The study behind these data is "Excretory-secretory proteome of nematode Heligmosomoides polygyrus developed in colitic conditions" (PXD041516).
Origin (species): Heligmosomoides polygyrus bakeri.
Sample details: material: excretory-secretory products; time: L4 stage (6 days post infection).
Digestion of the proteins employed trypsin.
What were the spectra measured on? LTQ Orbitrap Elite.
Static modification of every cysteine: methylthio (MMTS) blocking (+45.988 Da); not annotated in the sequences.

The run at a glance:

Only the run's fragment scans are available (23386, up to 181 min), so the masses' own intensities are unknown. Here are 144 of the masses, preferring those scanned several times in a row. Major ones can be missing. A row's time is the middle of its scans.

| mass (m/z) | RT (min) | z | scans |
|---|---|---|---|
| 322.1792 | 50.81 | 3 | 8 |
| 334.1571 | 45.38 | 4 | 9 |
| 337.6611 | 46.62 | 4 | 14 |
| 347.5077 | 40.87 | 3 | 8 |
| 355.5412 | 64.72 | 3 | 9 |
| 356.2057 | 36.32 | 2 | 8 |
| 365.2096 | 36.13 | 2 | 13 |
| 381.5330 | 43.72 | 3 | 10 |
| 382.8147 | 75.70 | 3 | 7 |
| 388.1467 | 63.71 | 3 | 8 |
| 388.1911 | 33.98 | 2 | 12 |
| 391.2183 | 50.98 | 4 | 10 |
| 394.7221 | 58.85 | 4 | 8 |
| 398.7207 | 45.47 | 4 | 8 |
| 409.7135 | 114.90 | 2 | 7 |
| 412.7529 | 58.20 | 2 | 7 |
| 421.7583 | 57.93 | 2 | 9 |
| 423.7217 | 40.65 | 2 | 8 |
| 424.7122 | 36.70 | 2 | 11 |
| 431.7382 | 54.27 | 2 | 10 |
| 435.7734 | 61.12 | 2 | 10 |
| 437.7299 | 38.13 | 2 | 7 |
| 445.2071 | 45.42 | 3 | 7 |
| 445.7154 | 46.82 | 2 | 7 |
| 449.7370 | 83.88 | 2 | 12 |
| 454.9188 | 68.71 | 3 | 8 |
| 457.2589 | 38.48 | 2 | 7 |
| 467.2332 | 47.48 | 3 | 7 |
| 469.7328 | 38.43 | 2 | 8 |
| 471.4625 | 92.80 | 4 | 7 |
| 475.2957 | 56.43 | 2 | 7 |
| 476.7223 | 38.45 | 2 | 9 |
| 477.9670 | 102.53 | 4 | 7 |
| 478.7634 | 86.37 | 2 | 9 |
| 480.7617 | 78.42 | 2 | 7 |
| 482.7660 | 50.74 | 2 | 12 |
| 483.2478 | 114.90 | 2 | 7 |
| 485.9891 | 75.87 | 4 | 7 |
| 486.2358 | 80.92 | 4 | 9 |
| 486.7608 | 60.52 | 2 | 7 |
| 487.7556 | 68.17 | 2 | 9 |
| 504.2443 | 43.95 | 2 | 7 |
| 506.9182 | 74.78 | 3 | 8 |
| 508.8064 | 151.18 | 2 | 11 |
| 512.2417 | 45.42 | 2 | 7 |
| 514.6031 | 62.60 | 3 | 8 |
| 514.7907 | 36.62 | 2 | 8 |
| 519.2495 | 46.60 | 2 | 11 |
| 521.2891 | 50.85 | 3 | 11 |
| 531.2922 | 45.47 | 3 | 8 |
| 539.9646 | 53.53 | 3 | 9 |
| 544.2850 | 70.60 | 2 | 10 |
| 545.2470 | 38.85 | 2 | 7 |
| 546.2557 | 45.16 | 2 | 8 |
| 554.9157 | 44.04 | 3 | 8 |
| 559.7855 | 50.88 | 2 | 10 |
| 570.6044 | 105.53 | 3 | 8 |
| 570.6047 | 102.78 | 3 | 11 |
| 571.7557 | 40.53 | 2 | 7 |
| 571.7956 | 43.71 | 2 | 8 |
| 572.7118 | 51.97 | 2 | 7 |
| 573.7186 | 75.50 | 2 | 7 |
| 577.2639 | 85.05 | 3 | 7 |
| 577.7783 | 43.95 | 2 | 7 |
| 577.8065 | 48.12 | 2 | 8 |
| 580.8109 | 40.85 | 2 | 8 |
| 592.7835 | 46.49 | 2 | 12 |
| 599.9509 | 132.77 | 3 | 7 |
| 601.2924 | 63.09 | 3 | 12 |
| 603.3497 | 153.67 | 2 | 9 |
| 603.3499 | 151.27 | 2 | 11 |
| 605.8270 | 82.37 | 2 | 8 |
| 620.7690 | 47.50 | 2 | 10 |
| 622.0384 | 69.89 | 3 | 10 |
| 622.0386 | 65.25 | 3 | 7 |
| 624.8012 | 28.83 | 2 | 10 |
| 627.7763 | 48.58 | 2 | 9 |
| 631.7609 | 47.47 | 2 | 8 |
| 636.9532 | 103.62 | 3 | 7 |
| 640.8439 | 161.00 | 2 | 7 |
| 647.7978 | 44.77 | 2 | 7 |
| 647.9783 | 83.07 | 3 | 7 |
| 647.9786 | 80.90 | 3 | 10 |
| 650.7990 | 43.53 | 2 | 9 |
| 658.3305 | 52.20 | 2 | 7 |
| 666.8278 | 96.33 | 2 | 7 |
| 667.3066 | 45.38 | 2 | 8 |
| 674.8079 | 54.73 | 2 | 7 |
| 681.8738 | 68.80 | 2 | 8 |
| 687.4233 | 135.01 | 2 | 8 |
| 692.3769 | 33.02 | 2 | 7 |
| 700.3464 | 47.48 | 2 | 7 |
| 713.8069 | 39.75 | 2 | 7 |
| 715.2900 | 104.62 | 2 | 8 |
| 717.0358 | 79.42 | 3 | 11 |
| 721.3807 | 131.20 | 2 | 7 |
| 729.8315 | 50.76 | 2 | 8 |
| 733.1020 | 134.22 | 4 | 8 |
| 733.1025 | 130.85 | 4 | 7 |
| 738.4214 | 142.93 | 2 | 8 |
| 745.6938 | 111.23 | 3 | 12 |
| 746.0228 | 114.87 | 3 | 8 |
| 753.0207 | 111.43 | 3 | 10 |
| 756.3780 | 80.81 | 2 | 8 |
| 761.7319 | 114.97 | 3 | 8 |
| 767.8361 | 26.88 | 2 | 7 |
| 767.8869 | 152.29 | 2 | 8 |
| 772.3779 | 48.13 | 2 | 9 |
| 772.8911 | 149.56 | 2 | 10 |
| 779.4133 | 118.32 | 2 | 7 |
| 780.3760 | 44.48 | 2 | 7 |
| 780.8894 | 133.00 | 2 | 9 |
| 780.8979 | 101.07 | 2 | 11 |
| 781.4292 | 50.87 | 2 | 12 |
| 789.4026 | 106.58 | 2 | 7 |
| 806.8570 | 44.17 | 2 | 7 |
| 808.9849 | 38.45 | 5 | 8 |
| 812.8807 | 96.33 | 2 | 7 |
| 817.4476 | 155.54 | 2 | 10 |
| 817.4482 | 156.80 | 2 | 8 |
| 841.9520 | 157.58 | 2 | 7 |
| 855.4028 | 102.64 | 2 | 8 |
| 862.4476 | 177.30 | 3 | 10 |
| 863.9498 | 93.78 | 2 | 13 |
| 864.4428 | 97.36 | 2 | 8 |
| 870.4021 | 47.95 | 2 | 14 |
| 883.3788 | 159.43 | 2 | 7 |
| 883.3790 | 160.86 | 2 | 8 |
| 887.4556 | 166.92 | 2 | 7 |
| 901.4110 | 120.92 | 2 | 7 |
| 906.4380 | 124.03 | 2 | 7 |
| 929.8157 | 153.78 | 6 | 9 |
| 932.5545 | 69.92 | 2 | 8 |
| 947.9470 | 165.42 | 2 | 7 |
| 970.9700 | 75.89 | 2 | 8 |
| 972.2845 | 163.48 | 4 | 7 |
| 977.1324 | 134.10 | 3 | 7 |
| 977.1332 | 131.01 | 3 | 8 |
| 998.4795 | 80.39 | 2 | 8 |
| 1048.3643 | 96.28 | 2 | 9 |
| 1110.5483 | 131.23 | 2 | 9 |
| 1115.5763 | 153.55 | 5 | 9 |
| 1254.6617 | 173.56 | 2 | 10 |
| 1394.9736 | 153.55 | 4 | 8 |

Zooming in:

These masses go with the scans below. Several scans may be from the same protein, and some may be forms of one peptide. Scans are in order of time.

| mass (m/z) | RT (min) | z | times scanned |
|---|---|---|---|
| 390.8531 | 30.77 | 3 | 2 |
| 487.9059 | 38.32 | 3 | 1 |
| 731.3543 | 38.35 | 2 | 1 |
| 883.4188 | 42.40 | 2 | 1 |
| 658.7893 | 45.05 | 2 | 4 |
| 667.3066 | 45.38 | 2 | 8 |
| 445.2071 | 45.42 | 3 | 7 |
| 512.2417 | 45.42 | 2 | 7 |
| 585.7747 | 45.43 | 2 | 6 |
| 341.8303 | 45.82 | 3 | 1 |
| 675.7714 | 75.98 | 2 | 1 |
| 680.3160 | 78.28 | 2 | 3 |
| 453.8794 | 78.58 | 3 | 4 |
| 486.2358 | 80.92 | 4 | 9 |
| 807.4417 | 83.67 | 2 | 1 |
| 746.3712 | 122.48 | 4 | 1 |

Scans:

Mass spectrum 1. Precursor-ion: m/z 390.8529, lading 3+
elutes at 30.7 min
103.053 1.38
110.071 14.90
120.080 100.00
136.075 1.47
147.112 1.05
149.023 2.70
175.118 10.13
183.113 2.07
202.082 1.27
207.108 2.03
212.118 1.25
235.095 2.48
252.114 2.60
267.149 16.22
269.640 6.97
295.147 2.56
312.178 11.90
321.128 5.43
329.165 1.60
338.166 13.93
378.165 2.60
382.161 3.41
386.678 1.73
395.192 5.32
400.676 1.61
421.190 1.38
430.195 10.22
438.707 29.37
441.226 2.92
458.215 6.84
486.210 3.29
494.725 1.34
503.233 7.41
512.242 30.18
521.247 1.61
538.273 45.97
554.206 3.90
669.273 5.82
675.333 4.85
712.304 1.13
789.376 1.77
Candidate sequences:
* FFSNHPEHR (almost certain, 99%)
From: GLOBIN domain-containing protein (HPBE_LOCUS15075, A0A183G1J6)
Peak assignments: 120.080 is imm(F) | 538.273 is y4 | 512.242 is y8 2+ | 438.707 is y7 2+ | 267.149 is a2 | 110.071 is imm(H) | 338.166 is y5 2+ | 312.178 is y2 | 430.195 is b7 2+ | 175.118 is y1 | 503.233 is y8-H2O 2+ | 269.640 is y4 2+ | 395.192 is y6 2+ | 675.333 is y5 | 486.210 is int. FSNH | 441.226 is y3 | 295.147 is b2 | 789.376 is y6 | 386.678 is y6-NH3 2+ | 521.247 is y4-NH3 | 329.165 is y5-H2O 2+ | 202.082 is int. SN

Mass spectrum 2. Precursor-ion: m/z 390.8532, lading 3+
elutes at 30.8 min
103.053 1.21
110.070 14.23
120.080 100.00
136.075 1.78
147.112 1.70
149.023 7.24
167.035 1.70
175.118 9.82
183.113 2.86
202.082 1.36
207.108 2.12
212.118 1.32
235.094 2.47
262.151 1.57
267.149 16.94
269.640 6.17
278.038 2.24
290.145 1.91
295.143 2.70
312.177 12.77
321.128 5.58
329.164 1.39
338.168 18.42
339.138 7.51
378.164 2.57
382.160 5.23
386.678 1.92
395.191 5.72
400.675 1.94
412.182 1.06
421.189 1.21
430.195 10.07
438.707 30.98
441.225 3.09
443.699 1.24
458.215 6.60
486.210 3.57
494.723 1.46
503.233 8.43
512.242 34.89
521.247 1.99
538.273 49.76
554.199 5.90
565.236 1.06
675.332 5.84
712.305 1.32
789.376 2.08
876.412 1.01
Same precursor as scan 1 and at about the same time. Recurring here: that scan's y4, y4 2+, y5, y5 2+, y6, y6 2+, y7 2+ and y8 2+.
Candidate sequences:
* FFSNHPEHR (almost certain, 99%)
From: GLOBIN domain-containing protein (HPBE_LOCUS15075, A0A183G1J6)
Peak assignments: 120.080 is imm(F) | 538.273 is y4 | 512.242 is y8 2+ | 438.707 is y7 2+ | 338.168 is y5 2+ | 267.149 is a2 | 110.070 is imm(H) | 312.177 is y2 | 430.195 is b7 2+ | 175.118 is y1 | 503.233 is y8-H2O 2+ | 339.138 is int. SNH | 269.640 is y4 2+ | 675.332 is y5 | 395.191 is y6 2+ | 321.128 is int. SNH-H2O | 486.210 is int. FSNH | 441.225 is y3 | 295.143 is b2 | 789.376 is y6 | 521.247 is y4-NH3 | 386.678 is y6-NH3 2+ | 329.164 is y5-H2O 2+ | 202.082 is int. SN | 421.189 is b7-H2O 2+ | 876.412 is y7

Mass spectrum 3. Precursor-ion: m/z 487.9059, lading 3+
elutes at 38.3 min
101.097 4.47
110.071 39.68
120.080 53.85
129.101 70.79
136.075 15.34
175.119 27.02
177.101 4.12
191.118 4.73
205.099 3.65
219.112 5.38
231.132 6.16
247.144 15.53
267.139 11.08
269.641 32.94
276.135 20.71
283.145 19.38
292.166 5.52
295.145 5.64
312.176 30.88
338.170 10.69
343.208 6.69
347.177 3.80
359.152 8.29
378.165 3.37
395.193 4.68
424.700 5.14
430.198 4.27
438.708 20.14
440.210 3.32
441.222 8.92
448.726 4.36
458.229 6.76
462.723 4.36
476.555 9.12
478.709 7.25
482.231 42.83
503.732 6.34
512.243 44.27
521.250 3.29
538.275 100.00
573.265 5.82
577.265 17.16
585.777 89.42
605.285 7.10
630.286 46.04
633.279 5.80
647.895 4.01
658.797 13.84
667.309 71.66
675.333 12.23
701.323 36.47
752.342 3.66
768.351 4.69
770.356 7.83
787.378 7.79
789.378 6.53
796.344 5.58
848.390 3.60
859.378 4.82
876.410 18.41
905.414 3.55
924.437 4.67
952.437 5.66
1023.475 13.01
Relative to scan 2, this peptide measures about 291.16 Da heavier. Shared peaks include that scan's y4 2+, y5, y5 2+, y6, y6 2+, y7, y7 2+ and y8 2+.
Candidate sequences:
* KYFFSNHPEHR (almost certain, 99%)
From: GLOBIN domain-containing protein (HPBE_LOCUS15075, A0A183G1J6)
Peak assignments: 538.275 is y4 | 585.777 is y9 2+ | 667.309 is y10 2+ | 120.080 is imm(F) | 512.243 is y8 2+ | 482.231 is prec-NH3 3+ | 110.071 is imm(H) | 269.641 is y4 2+ | 312.176 is y2 | 175.119 is y1 | 438.708 is y7 2+ | 876.410 is y7 | 577.265 is y9-NH3 2+ | 136.075 is imm(Y) | 658.797 is y10-NH3 2+ | 1023.475 is y8 | 675.333 is y5 | 338.170 is y5 2+ | 441.222 is y3 | 770.356 is b6-NH3 | 787.378 is b6 | 789.378 is y6 | 503.732 is y8-NH3 2+ | 295.145 is int. FF | 292.166 is b2 | 859.378 is y7-NH3 | 395.193 is y6 2+ | 924.437 is b7 | 462.723 is b7 2+ | 430.198 is y7-NH3 2+ | 521.250 is y4-NH3

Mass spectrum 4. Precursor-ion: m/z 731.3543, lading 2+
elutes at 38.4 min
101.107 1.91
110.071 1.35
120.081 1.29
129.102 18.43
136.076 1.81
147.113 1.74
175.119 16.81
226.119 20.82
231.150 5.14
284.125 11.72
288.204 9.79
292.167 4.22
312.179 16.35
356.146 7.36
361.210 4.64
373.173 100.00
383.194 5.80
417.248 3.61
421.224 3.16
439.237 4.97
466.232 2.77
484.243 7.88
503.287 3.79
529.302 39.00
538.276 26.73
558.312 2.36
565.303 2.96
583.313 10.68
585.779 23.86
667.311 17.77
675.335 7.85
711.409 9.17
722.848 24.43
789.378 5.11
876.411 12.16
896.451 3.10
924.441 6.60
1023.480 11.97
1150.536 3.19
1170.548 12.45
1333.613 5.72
The same neutral mass as scan 3, at another charge and at about the same time. Shared peaks include scan 3's y2, y4, y5, y6, y7, y8, y9 2+ and y10 2+.
Candidate sequences:
* KYFFSNHPEHR (almost certain, 99%)
From: GLOBIN domain-containing protein (HPBE_LOCUS15075, A0A183G1J6)
Peak assignments: 538.276 is y4 | 722.848 is prec-NH3 2+ | 585.779 is y9 2+ | 667.311 is y10 2+ | 175.119 is y1 | 312.179 is y2 | 1170.548 is y9 | 876.411 is y7 | 1023.480 is y8 | 675.335 is y5 | 924.441 is b7 | 1333.613 is y10 | 789.378 is y6 | 439.237 is b3 | 292.167 is b2 | 1150.536 is b9 | 421.224 is b3-H2O | 896.451 is a7 | 101.107 is a1 | 136.076 is imm(Y) | 110.071 is imm(H) | 120.081 is imm(F)

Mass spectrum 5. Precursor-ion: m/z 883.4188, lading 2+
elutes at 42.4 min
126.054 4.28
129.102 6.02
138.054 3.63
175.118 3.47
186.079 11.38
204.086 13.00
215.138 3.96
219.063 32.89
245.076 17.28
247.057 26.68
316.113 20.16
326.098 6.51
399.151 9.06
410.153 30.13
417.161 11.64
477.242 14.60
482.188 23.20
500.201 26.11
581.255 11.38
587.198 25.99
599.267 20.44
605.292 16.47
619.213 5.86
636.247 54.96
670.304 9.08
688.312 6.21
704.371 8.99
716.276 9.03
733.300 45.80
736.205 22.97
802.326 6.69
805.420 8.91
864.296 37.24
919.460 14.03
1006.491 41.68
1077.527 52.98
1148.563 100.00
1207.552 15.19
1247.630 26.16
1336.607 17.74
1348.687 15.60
Candidate sequences:
* DEATTVAASNTVQSTNR as its M+1 isotope (almost certain, 99%)
From: Venom allergen/ancylostoma secreted protein-like 17 (G4XWY5)
Peak assignments: 1148.563 is y11 | 1077.527 is y10 | 1006.491 is y9 | 1247.630 is y12 | 500.201 is b5-H2O | 599.267 is b6-H2O | 316.113 is b3 | 245.076 is b2 | 1348.687 is y13 | 477.242 is y4 | 919.460 is y8 | 417.161 is b4 | 670.304 is b7-H2O | 399.151 is b4-H2O | 704.371 is y6 | 805.420 is y7 | 688.312 is b7 | 175.118 is y1

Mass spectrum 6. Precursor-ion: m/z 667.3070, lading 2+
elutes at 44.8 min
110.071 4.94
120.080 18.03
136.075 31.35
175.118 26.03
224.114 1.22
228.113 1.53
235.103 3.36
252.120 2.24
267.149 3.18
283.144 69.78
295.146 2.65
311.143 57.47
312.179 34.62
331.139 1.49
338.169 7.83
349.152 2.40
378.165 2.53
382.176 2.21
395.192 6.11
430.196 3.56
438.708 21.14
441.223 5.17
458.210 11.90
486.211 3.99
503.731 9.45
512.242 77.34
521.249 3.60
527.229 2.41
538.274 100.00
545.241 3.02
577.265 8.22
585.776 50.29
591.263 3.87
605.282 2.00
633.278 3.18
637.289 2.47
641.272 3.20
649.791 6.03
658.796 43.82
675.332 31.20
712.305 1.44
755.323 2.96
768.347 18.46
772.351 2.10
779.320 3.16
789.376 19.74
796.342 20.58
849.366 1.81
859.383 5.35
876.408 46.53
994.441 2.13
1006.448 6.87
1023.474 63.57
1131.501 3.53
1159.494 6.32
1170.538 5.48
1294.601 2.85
Against scan 4, the neutral mass is about 128.09 Da lighter. Recurring here: that scan's y2, y4, y5, y6, y7, y8, y9 and y9 2+. Shifted by that mass: that scan's b7 to 796.342 (b6 here).
Candidate sequences:
* YFFSNHPEHR (almost certain, 99%)
From: GLOBIN domain-containing protein (HPBE_LOCUS15075, A0A183G1J6)
Peak assignments: 538.274 is y4 | 512.242 is y8 2+ | 283.144 is a2 | 1023.474 is y8 | 585.776 is y9 2+ | 876.408 is y7 | 658.796 is prec-NH3 2+ | 312.179 is y2 | 136.075 is imm(Y) | 675.332 is y5 | 175.118 is y1 | 438.708 is y7 2+ | 796.342 is b6 | 789.376 is y6 | 768.347 is a6 | 120.080 is imm(F) | 458.210 is b3 | 503.731 is y8-NH3 2+ | 577.265 is y9-NH3 2+ | 338.169 is y5 2+ | 1006.448 is y8-NH3 | 1159.494 is b9 | 395.192 is y6 2+ | 1170.538 is y9 | 859.383 is y7-NH3 | 441.223 is y3 | 110.071 is imm(H) | 486.211 is int. FSNH | 521.249 is y4-NH3 | 430.196 is y7-NH3 2+ | 1131.501 is a9 | 641.272 is b5-H2O | 267.149 is int. FF-CO | 779.320 is b6-NH3 | 545.241 is b4 | 295.146 is int. FF | 527.229 is b4-H2O | 349.152 is int. FSN | 382.176 is int. FFS | 772.351 is y6-NH3 | 331.139 is int. FSN-H2O

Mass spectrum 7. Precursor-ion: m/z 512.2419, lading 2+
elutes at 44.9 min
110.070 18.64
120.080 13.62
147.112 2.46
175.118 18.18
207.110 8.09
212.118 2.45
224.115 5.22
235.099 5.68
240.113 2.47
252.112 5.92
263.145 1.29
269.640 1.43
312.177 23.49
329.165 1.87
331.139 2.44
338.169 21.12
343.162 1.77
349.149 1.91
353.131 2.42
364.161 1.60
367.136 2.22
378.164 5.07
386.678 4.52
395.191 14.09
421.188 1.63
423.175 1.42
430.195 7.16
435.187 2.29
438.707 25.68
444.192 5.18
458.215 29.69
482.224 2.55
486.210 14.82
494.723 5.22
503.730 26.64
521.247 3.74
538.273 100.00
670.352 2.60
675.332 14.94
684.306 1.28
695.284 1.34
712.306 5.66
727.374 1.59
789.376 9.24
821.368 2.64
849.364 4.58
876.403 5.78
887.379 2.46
Against scan 1, the neutral mass is about 147.07 Da lighter. Shared peaks include scan 1's y2, y4, y4 2+, y5, y5 2+, y6, y6 2+ and y7 2+.
Candidate sequences:
* FSNHPEHR (almost certain, 99%)
From: GLOBIN domain-containing protein (HPBE_LOCUS15075, A0A183G1J6)
Peak assignments: 538.273 is y4 | 458.215 is a4 | 503.730 is prec-NH3 2+ | 438.707 is y7 2+ | 312.177 is y2 | 338.169 is y5 2+ | 110.070 is imm(H) | 175.118 is y1 | 675.332 is y5 | 486.210 is b4 | 395.191 is y6 2+ | 120.080 is imm(F) | 789.376 is y6 | 430.195 is y7-NH3 2+ | 876.403 is y7 | 712.306 is b6 | 849.364 is b7 | 386.678 is y6-NH3 2+ | 521.247 is y4-NH3 | 821.368 is a7 | 331.139 is b3-H2O | 349.149 is b3 | 329.165 is y5-H2O 2+ | 364.161 is int. HPE | 269.640 is y4 2+ | 695.284 is b6-NH3 | 684.306 is a6

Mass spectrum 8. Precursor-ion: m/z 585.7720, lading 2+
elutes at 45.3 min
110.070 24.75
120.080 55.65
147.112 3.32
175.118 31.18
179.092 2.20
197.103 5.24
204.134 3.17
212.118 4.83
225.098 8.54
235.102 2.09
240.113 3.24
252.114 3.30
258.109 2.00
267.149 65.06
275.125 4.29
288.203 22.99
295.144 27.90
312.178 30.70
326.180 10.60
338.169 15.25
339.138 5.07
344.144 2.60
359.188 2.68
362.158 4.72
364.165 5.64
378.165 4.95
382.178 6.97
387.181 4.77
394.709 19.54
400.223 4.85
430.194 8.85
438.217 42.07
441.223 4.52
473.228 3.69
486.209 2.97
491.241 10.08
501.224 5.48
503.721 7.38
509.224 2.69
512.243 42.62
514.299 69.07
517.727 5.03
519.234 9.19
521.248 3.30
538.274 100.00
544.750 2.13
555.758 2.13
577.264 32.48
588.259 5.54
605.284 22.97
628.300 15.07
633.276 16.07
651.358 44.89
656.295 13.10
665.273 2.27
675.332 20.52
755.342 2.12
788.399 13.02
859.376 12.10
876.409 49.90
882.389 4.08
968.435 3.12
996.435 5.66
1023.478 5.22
The same neutral mass as scan 1, in a different charge state, but 15 min later. The peaks in common include scan 1's b7 2+, y1, y2, y3, y4, y5, y5 2+ and y8 2+.
Candidate sequences:
* FFSNHPEHR (highly likely, 90%)
From: GLOBIN domain-containing protein (HPBE_LOCUS15075, A0A183G1J6)
Peak assignments: 538.274 is y4 | 267.149 is a2 | 120.080 is imm(F) | 876.409 is y7 | 512.243 is y8 2+ | 577.264 is prec-NH3 2+ | 175.118 is y1 | 312.178 is y2 | 295.144 is b2 | 110.070 is imm(H) | 605.284 is a5 | 675.332 is y5 | 633.276 is b5 | 338.169 is y5 2+ | 859.376 is b7 | 430.194 is b7 2+ | 382.178 is b3 | 996.435 is b8 | 364.165 is b3-H2O | 501.224 is int. HPEH | 1023.478 is y8 | 441.223 is y3 | 521.248 is y4-NH3 | 968.435 is a8 | 486.209 is int. FSNH

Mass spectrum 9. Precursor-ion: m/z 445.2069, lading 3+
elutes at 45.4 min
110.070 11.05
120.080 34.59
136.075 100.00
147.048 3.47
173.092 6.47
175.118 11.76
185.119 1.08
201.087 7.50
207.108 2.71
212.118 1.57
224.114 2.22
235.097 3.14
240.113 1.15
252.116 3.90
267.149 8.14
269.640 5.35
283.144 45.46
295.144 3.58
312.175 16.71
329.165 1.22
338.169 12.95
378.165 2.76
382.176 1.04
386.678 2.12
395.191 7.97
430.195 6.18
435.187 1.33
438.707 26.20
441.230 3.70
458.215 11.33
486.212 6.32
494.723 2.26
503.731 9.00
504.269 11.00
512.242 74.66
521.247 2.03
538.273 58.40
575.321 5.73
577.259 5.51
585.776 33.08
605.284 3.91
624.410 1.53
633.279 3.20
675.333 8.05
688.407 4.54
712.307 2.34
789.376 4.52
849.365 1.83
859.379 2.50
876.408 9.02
The same neutral mass as scan 6, in a different charge state. Shared peaks include scan 6's y5, y5 2+, y6, y6 2+, y7, y7 2+, y8 2+ and y9 2+.
Candidate sequences:
* YFFSNHPEHR (almost certain, 99%)
From: GLOBIN domain-containing protein (HPBE_LOCUS15075, A0A183G1J6)
Peak assignments: 136.075 is imm(Y) | 512.242 is y8 2+ | 538.273 is y4 | 283.144 is a2 | 120.080 is imm(F) | 585.776 is y9 2+ | 438.707 is y7 2+ | 312.175 is y2 | 338.169 is y5 2+ | 175.118 is y1 | 110.070 is imm(H) | 876.408 is y7 | 503.731 is y8-NH3 2+ | 267.149 is int. FF-CO | 675.333 is y5 | 395.191 is y6 2+ | 486.212 is int. FSNH | 430.195 is y7-NH3 2+ | 577.259 is y9-NH3 2+ | 269.640 is y4 2+ | 789.376 is y6 | 295.144 is int. FF | 859.379 is y7-NH3 | 386.678 is y6-NH3 2+ | 521.247 is y4-NH3 | 329.165 is y5-H2O 2+ | 382.176 is int. FFS

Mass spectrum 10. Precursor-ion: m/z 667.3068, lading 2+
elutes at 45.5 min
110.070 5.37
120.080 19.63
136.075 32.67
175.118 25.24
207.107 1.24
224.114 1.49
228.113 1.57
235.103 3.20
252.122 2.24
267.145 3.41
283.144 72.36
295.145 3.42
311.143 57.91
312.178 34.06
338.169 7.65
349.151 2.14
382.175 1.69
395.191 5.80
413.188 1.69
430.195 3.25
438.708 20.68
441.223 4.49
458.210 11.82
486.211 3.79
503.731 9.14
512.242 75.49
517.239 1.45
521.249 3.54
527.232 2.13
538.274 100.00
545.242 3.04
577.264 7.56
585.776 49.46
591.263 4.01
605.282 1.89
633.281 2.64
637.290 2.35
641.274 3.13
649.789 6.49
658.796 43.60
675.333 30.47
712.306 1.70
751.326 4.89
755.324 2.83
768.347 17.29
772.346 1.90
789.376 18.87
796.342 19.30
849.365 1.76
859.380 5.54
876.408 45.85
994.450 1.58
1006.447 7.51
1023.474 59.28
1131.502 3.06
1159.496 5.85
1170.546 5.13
The same neutral mass as scan 9, at another charge and at about the same time. The peaks in common include scan 9's y5, y5 2+, y6, y6 2+, y7, y7 2+, y8 2+ and y9 2+.
Candidate sequences:
* YFFSNHPEHR (almost certain, 99%)
From: GLOBIN domain-containing protein (HPBE_LOCUS15075, A0A183G1J6)
Peak assignments: 538.274 is y4 | 512.242 is y8 2+ | 283.144 is a2 | 1023.474 is y8 | 311.143 is b2 | 585.776 is y9 2+ | 876.408 is y7 | 658.796 is prec-NH3 2+ | 312.178 is y2 | 136.075 is imm(Y) | 675.333 is y5 | 175.118 is y1 | 438.708 is y7 2+ | 120.080 is imm(F) | 796.342 is b6 | 789.376 is y6 | 768.347 is a6 | 458.210 is b3 | 503.731 is y8-NH3 2+ | 338.169 is y5 2+ | 577.264 is y9-NH3 2+ | 1006.447 is y8-NH3 | 1159.496 is b9 | 395.191 is y6 2+ | 859.380 is y7-NH3 | 110.070 is imm(H) | 1170.546 is y9 | 441.223 is y3 | 486.211 is int. FSNH | 521.249 is y4-NH3 | 295.145 is int. FF | 430.195 is y7-NH3 2+ | 641.274 is b5-H2O | 1131.502 is a9 | 545.242 is b4 | 349.151 is int. FSN | 527.232 is b4-H2O | 772.346 is y6-NH3 | 382.175 is int. FFS

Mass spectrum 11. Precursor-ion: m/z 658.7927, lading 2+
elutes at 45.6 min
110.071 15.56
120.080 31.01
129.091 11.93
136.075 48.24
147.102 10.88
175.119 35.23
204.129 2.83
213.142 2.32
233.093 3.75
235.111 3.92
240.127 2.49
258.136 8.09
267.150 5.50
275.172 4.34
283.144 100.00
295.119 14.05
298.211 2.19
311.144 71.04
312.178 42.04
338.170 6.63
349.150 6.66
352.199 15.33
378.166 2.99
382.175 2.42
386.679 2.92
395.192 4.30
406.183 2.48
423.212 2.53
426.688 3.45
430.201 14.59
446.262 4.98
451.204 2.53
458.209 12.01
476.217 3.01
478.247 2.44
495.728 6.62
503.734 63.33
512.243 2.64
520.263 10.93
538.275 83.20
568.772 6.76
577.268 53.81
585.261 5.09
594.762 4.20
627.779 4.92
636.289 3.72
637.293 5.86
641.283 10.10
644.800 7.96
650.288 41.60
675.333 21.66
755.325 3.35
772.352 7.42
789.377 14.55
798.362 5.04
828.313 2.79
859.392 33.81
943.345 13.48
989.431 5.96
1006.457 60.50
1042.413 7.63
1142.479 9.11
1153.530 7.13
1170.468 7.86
Candidate sequences: none found

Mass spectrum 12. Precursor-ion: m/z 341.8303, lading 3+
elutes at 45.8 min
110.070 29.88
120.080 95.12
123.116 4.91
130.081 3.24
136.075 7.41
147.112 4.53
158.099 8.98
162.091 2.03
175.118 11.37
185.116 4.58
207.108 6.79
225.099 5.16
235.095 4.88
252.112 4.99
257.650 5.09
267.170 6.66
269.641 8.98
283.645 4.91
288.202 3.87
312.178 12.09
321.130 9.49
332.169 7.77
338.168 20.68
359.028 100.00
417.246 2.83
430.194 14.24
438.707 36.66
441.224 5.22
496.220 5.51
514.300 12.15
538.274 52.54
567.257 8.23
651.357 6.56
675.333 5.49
Same neutral mass as scan 7, in a different charge state. Recurring here: that scan's y1, y2, y4, y4 2+, y5, y5 2+ and y7 2+.
Candidate sequences:
* FSNHPEHR (almost certain, 99%)
From: GLOBIN domain-containing protein (HPBE_LOCUS15075, A0A183G1J6)
Peak assignments: 120.080 is imm(F) | 538.274 is y4 | 438.707 is y7 2+ | 110.070 is imm(H) | 338.168 is y5 2+ | 430.194 is y7-NH3 2+ | 312.178 is y2 | 175.118 is y1 | 269.641 is y4 2+ | 675.333 is y5 | 441.224 is y3 | 235.095 is b4-NH3 2+

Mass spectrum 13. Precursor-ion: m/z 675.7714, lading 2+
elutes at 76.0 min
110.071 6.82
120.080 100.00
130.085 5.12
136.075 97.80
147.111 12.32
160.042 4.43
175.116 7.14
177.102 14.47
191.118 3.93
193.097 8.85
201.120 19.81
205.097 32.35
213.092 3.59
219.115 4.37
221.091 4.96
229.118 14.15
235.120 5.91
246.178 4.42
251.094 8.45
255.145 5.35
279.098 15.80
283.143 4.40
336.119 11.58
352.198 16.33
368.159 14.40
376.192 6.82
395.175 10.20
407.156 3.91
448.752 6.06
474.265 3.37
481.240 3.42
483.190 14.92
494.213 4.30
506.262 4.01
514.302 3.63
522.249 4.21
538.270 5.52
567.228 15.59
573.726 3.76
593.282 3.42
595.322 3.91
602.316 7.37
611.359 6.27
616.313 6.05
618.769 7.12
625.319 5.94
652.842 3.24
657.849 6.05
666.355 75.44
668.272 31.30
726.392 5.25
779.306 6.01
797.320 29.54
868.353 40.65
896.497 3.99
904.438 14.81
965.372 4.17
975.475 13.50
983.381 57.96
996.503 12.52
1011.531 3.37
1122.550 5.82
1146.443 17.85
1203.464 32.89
Candidate sequences:
* FGYDAETGDCVK (almost certain, 99%)
From: Kunitz/Bovine pancreatic trypsin inhibitor domain protein (HPBE_LOCUS19742, A0A3P8CDK5)
Peak assignments: 120.080 is imm(F) | 136.075 is imm(Y) | 983.381 is y9 | 868.353 is y8 | 1203.464 is y11 | 205.097 is b2 | 668.272 is y6 | 797.320 is y7 | 1146.443 is y10 | 279.098 is int. YD | 567.228 is y5 | 483.190 is b4 | 177.102 is a2 | 368.159 is b3 | 147.111 is y1 | 336.119 is int. GYD | 395.175 is y3 | 193.097 is int. GY-CO | 779.306 is y7-H2O | 130.085 is y1-NH3 | 221.091 is int. GY | 246.178 is y2 | 965.372 is y9-H2O | 407.156 is int. GYDA | 573.726 is y10 2+

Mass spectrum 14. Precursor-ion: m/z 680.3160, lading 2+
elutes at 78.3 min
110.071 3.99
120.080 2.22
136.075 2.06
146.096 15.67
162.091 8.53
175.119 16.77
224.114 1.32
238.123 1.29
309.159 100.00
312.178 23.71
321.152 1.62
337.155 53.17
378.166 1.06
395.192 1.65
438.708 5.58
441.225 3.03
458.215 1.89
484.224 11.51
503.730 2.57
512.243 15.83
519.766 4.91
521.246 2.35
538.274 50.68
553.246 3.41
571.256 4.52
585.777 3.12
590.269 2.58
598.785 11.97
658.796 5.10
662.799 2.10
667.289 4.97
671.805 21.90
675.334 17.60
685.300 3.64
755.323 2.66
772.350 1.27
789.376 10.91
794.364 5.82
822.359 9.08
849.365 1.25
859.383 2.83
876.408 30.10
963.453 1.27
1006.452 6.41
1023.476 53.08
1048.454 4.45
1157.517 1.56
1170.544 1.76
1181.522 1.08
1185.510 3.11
Compared with scan 6, the neutral mass is about 26.02 Da heavier. The peaks in common include scan 6's y6, y6 2+, y7, y7 2+, y8, y8 2+, y9 and y9 2+. Shifted by that mass: scan 6's b3 to 484.224, b4 to 571.256, b6 to 822.359, b9 to 1185.510.
Candidate sequences:
* (+26)-YFFSNHPEHR (highly likely, 90%)
From: GLOBIN domain-containing protein (HPBE_LOCUS15075, A0A183G1J6)
Peak assignments: 309.159 is a2 | 337.155 is b2 | 1023.476 is y8 | 538.274 is y4 | 876.408 is y7 | 312.178 is y2 | 671.805 is prec-NH3 2+ | 675.334 is y5 | 175.119 is y1 | 512.243 is y8 2+ | 484.224 is b3 | 789.376 is y6 | 822.359 is b6 | 162.091 is a1 | 1006.452 is y8-NH3 | 794.364 is a6 | 438.708 is y7 2+ | 667.289 is b5-H2O | 571.256 is b4 | 1048.454 is b8 | 110.071 is imm(H) | 685.300 is b5 | 553.246 is b4-H2O | 585.777 is y9 2+ | 1185.510 is b9 | 441.225 is y3 | 859.383 is y7-NH3 | 503.730 is y8-NH3 2+ | 521.246 is y4-NH3 | 120.080 is imm(F) | 136.075 is imm(Y) | 1170.544 is y9 | 395.192 is y6 2+ | 1157.517 is a9 | 772.350 is y6-NH3

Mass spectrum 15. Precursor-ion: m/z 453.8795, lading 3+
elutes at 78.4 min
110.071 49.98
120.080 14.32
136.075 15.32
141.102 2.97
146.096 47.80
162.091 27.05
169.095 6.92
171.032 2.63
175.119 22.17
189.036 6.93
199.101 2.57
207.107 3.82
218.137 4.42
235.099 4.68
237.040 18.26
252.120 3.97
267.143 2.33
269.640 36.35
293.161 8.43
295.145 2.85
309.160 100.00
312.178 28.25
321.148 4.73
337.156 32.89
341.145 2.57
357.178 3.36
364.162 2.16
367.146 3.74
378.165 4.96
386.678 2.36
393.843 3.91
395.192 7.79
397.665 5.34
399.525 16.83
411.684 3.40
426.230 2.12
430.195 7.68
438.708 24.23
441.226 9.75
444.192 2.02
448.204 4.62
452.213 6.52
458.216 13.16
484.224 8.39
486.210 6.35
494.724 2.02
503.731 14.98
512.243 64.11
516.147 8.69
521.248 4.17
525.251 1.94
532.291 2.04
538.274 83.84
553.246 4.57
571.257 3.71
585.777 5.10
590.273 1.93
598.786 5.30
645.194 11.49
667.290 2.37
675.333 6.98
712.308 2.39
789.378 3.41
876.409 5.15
The same neutral mass as scan 14, at another charge and at about the same time. Shared peaks include that scan's y4, y5, y6, y6 2+, y7, y7 2+, y8 2+ and y9 2+.
Candidate sequences:
* (+26)-YFFSNHPEHR (highly likely, 90%)
From: GLOBIN domain-containing protein (HPBE_LOCUS15075, A0A183G1J6)
Peak assignments: 309.160 is a2 | 538.274 is y4 | 512.243 is y8 2+ | 110.071 is imm(H) | 269.640 is y4 2+ | 337.156 is b2 | 312.178 is y2 | 162.091 is a1 | 438.708 is y7 2+ | 175.119 is y1 | 136.075 is imm(Y) | 503.731 is y8-NH3 2+ | 120.080 is imm(F) | 441.226 is y3 | 484.224 is b3 | 395.192 is y6 2+ | 430.195 is y7-NH3 2+ | 675.333 is y5 | 486.210 is int. FSNH | 876.409 is y7 | 585.777 is y9 2+ | 448.204 is prec-NH3 3+ | 553.246 is b4-H2O | 521.248 is y4-NH3 | 571.257 is b4 | 789.378 is y6 | 411.684 is b6 2+ | 295.145 is int. FF | 667.290 is b5-H2O | 386.678 is y6-NH3 2+ | 364.162 is int. HPE

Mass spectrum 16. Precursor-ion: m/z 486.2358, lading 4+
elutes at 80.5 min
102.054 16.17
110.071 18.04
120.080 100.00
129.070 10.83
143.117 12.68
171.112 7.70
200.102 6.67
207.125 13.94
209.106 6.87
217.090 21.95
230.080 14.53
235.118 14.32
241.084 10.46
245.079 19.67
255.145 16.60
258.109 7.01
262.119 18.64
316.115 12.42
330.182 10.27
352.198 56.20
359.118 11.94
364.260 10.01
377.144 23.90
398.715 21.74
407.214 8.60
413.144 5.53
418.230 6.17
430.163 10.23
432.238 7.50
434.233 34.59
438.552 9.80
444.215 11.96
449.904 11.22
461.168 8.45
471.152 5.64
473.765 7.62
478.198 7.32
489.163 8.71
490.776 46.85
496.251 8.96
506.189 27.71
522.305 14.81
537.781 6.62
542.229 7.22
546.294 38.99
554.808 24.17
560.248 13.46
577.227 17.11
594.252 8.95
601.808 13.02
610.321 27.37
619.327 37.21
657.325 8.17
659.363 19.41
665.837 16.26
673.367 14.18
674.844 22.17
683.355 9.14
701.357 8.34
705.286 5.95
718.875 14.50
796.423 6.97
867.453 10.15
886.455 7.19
Candidate sequences: none found
Seems to contain ions of: FNDEAQQQLAHHGLPHV, charge 4, m/z 485.99; its peaks: 255.145 is y2 | 262.119 is b2 | 352.198 is y3 | 377.144 is b3 | 506.189 is b4 | 522.305 is y5 | 577.227 is b5 | 659.363 is y6 | 705.286 is b6 | 796.423 is y7 | 867.453 is y8

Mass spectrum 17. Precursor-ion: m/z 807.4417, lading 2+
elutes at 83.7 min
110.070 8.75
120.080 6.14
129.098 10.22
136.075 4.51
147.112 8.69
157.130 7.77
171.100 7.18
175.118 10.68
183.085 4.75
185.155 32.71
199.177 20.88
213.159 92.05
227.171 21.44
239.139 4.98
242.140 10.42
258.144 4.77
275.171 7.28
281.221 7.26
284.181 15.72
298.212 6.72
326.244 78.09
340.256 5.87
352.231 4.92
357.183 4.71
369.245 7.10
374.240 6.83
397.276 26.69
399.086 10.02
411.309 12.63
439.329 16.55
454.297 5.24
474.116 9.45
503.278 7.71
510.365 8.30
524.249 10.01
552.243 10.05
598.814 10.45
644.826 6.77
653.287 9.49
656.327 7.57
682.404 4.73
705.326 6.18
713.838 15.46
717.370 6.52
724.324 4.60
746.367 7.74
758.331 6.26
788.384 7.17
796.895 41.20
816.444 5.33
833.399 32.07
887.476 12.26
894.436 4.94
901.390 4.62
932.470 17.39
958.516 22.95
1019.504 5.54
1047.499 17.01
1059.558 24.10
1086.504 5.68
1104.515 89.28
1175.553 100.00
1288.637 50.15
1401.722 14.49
Candidate sequences:
* VLIIAGDVSNEEVQK (almost certain, 99%)
From: SDR family NAD(P)-dependent oxidoreductase (HPBE_LOCUS23485, A0A183GLB6)
Peak assignments: 1175.553 is y11 | 213.159 is b2 | 1104.515 is y10 | 326.244 is b3 | 1288.637 is y12 | 833.399 is y7 | 932.470 is y8 | 1047.499 is y9 | 439.329 is b4 | 1401.722 is y13 | 524.249 is y9 2+ | 147.112 is y1 | 510.365 is b5 | 746.367 is y6 | 503.278 is y4 | 275.171 is y2 | 374.240 is y3 | 644.826 is y12 2+ | 298.212 is int. IIA | 1086.504 is y10-H2O | 258.144 is y2-NH3 | 682.404 is b7

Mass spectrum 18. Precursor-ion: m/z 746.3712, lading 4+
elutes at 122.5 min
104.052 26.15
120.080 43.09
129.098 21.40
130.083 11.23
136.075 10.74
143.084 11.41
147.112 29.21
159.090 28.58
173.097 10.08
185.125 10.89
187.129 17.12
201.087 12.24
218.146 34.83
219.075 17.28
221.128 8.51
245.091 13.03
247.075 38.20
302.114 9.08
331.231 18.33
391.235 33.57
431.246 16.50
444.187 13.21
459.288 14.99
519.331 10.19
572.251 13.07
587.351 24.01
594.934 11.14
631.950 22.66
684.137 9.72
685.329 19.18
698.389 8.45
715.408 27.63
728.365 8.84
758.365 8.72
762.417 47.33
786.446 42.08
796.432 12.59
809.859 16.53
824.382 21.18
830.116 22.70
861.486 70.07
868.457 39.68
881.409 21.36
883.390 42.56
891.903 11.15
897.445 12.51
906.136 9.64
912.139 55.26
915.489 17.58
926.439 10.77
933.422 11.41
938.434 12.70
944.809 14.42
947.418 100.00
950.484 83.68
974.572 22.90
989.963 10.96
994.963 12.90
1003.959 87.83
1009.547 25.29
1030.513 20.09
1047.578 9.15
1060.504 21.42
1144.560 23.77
Candidate sequences:
* MDMDTVGHYSRPEVFQLIVNEKPFK as its M+2 isotope (almost certain, 99%)
From: CN hydrolase domain-containing protein (HPBE_LOCUS25080, A0A183GQW1)
Peak assignments: 947.418 is b16 2+ | 1003.959 is b17 2+ | 950.484 is y24 3+ | 861.486 is y7 | 912.139 is y23 3+ | 762.417 is y6 | 120.080 is imm(F) | 883.390 is b15 2+ | 868.457 is y22 3+ | 247.075 is b2 | 391.235 is y3 | 147.112 is y1 | 104.052 is imm(M) | 974.572 is y8 | 830.116 is y21 3+ | 631.950 is b16 3+ | 1060.504 is b18 2+ | 809.859 is b14 2+ | 431.246 is y7 2+ | 994.963 is b17-H2O 2+ | 796.432 is y20 3+ | 136.075 is imm(Y) | 519.331 is y4 | 1047.578 is y17 2+

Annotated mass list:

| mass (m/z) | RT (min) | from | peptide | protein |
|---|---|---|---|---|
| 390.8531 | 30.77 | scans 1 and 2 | FFSNHPEHR | GLOBIN domain-containing protein (A0A183G1J6) |
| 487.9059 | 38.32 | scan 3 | KYFFSNHPEHR | GLOBIN domain-containing protein (A0A183G1J6) |
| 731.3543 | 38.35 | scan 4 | KYFFSNHPEHR | GLOBIN domain-containing protein (A0A183G1J6) |
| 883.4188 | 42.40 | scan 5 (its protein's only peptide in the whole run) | DEATTVAASNTVQSTNR as its M+1 isotope | Venom allergen/ancylostoma secreted protein-like 17 (G4XWY5) (rests on one peptide) |
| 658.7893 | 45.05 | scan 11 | unknown | - |
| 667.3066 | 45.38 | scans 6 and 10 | YFFSNHPEHR | GLOBIN domain-containing protein (A0A183G1J6) |
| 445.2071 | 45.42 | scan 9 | YFFSNHPEHR | GLOBIN domain-containing protein (A0A183G1J6) |
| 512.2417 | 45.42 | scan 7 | FSNHPEHR | GLOBIN domain-containing protein (A0A183G1J6) |
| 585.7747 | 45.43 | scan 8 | FFSNHPEHR | GLOBIN domain-containing protein (A0A183G1J6) |
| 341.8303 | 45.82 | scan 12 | FSNHPEHR | GLOBIN domain-containing protein (A0A183G1J6) |
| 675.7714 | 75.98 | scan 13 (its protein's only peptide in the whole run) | FGYDAETGDCVK | Kunitz/Bovine pancreatic trypsin inhibitor domain protein (A0A3P8CDK5) (rests on one peptide) |
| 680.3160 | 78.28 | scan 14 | (+26)-YFFSNHPEHR | GLOBIN domain-containing protein (A0A183G1J6) |
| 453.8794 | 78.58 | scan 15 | (+26)-YFFSNHPEHR | GLOBIN domain-containing protein (A0A183G1J6) |
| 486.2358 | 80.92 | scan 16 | unknown | - |
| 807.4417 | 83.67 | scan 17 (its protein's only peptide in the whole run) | VLIIAGDVSNEEVQK | SDR family NAD(P)-dependent oxidoreductase (A0A183GLB6) (rests on one peptide) |
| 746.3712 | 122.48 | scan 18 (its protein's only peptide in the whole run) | MDMDTVGHYSRPEVFQLIVNEKPFK as its M+2 isotope | CN hydrolase domain-containing protein (A0A183GQW1) (rests on one peptide) |

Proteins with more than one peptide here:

- Scans 1, 2, 3, 4, 6, 7, 8, 9, 10, 12, 14 and 15: 4 peptides of GLOBIN domain-containing protein (HPBE_LOCUS15075, A0A183G1J6). These scans cover residues 52-62 of its 176 residues.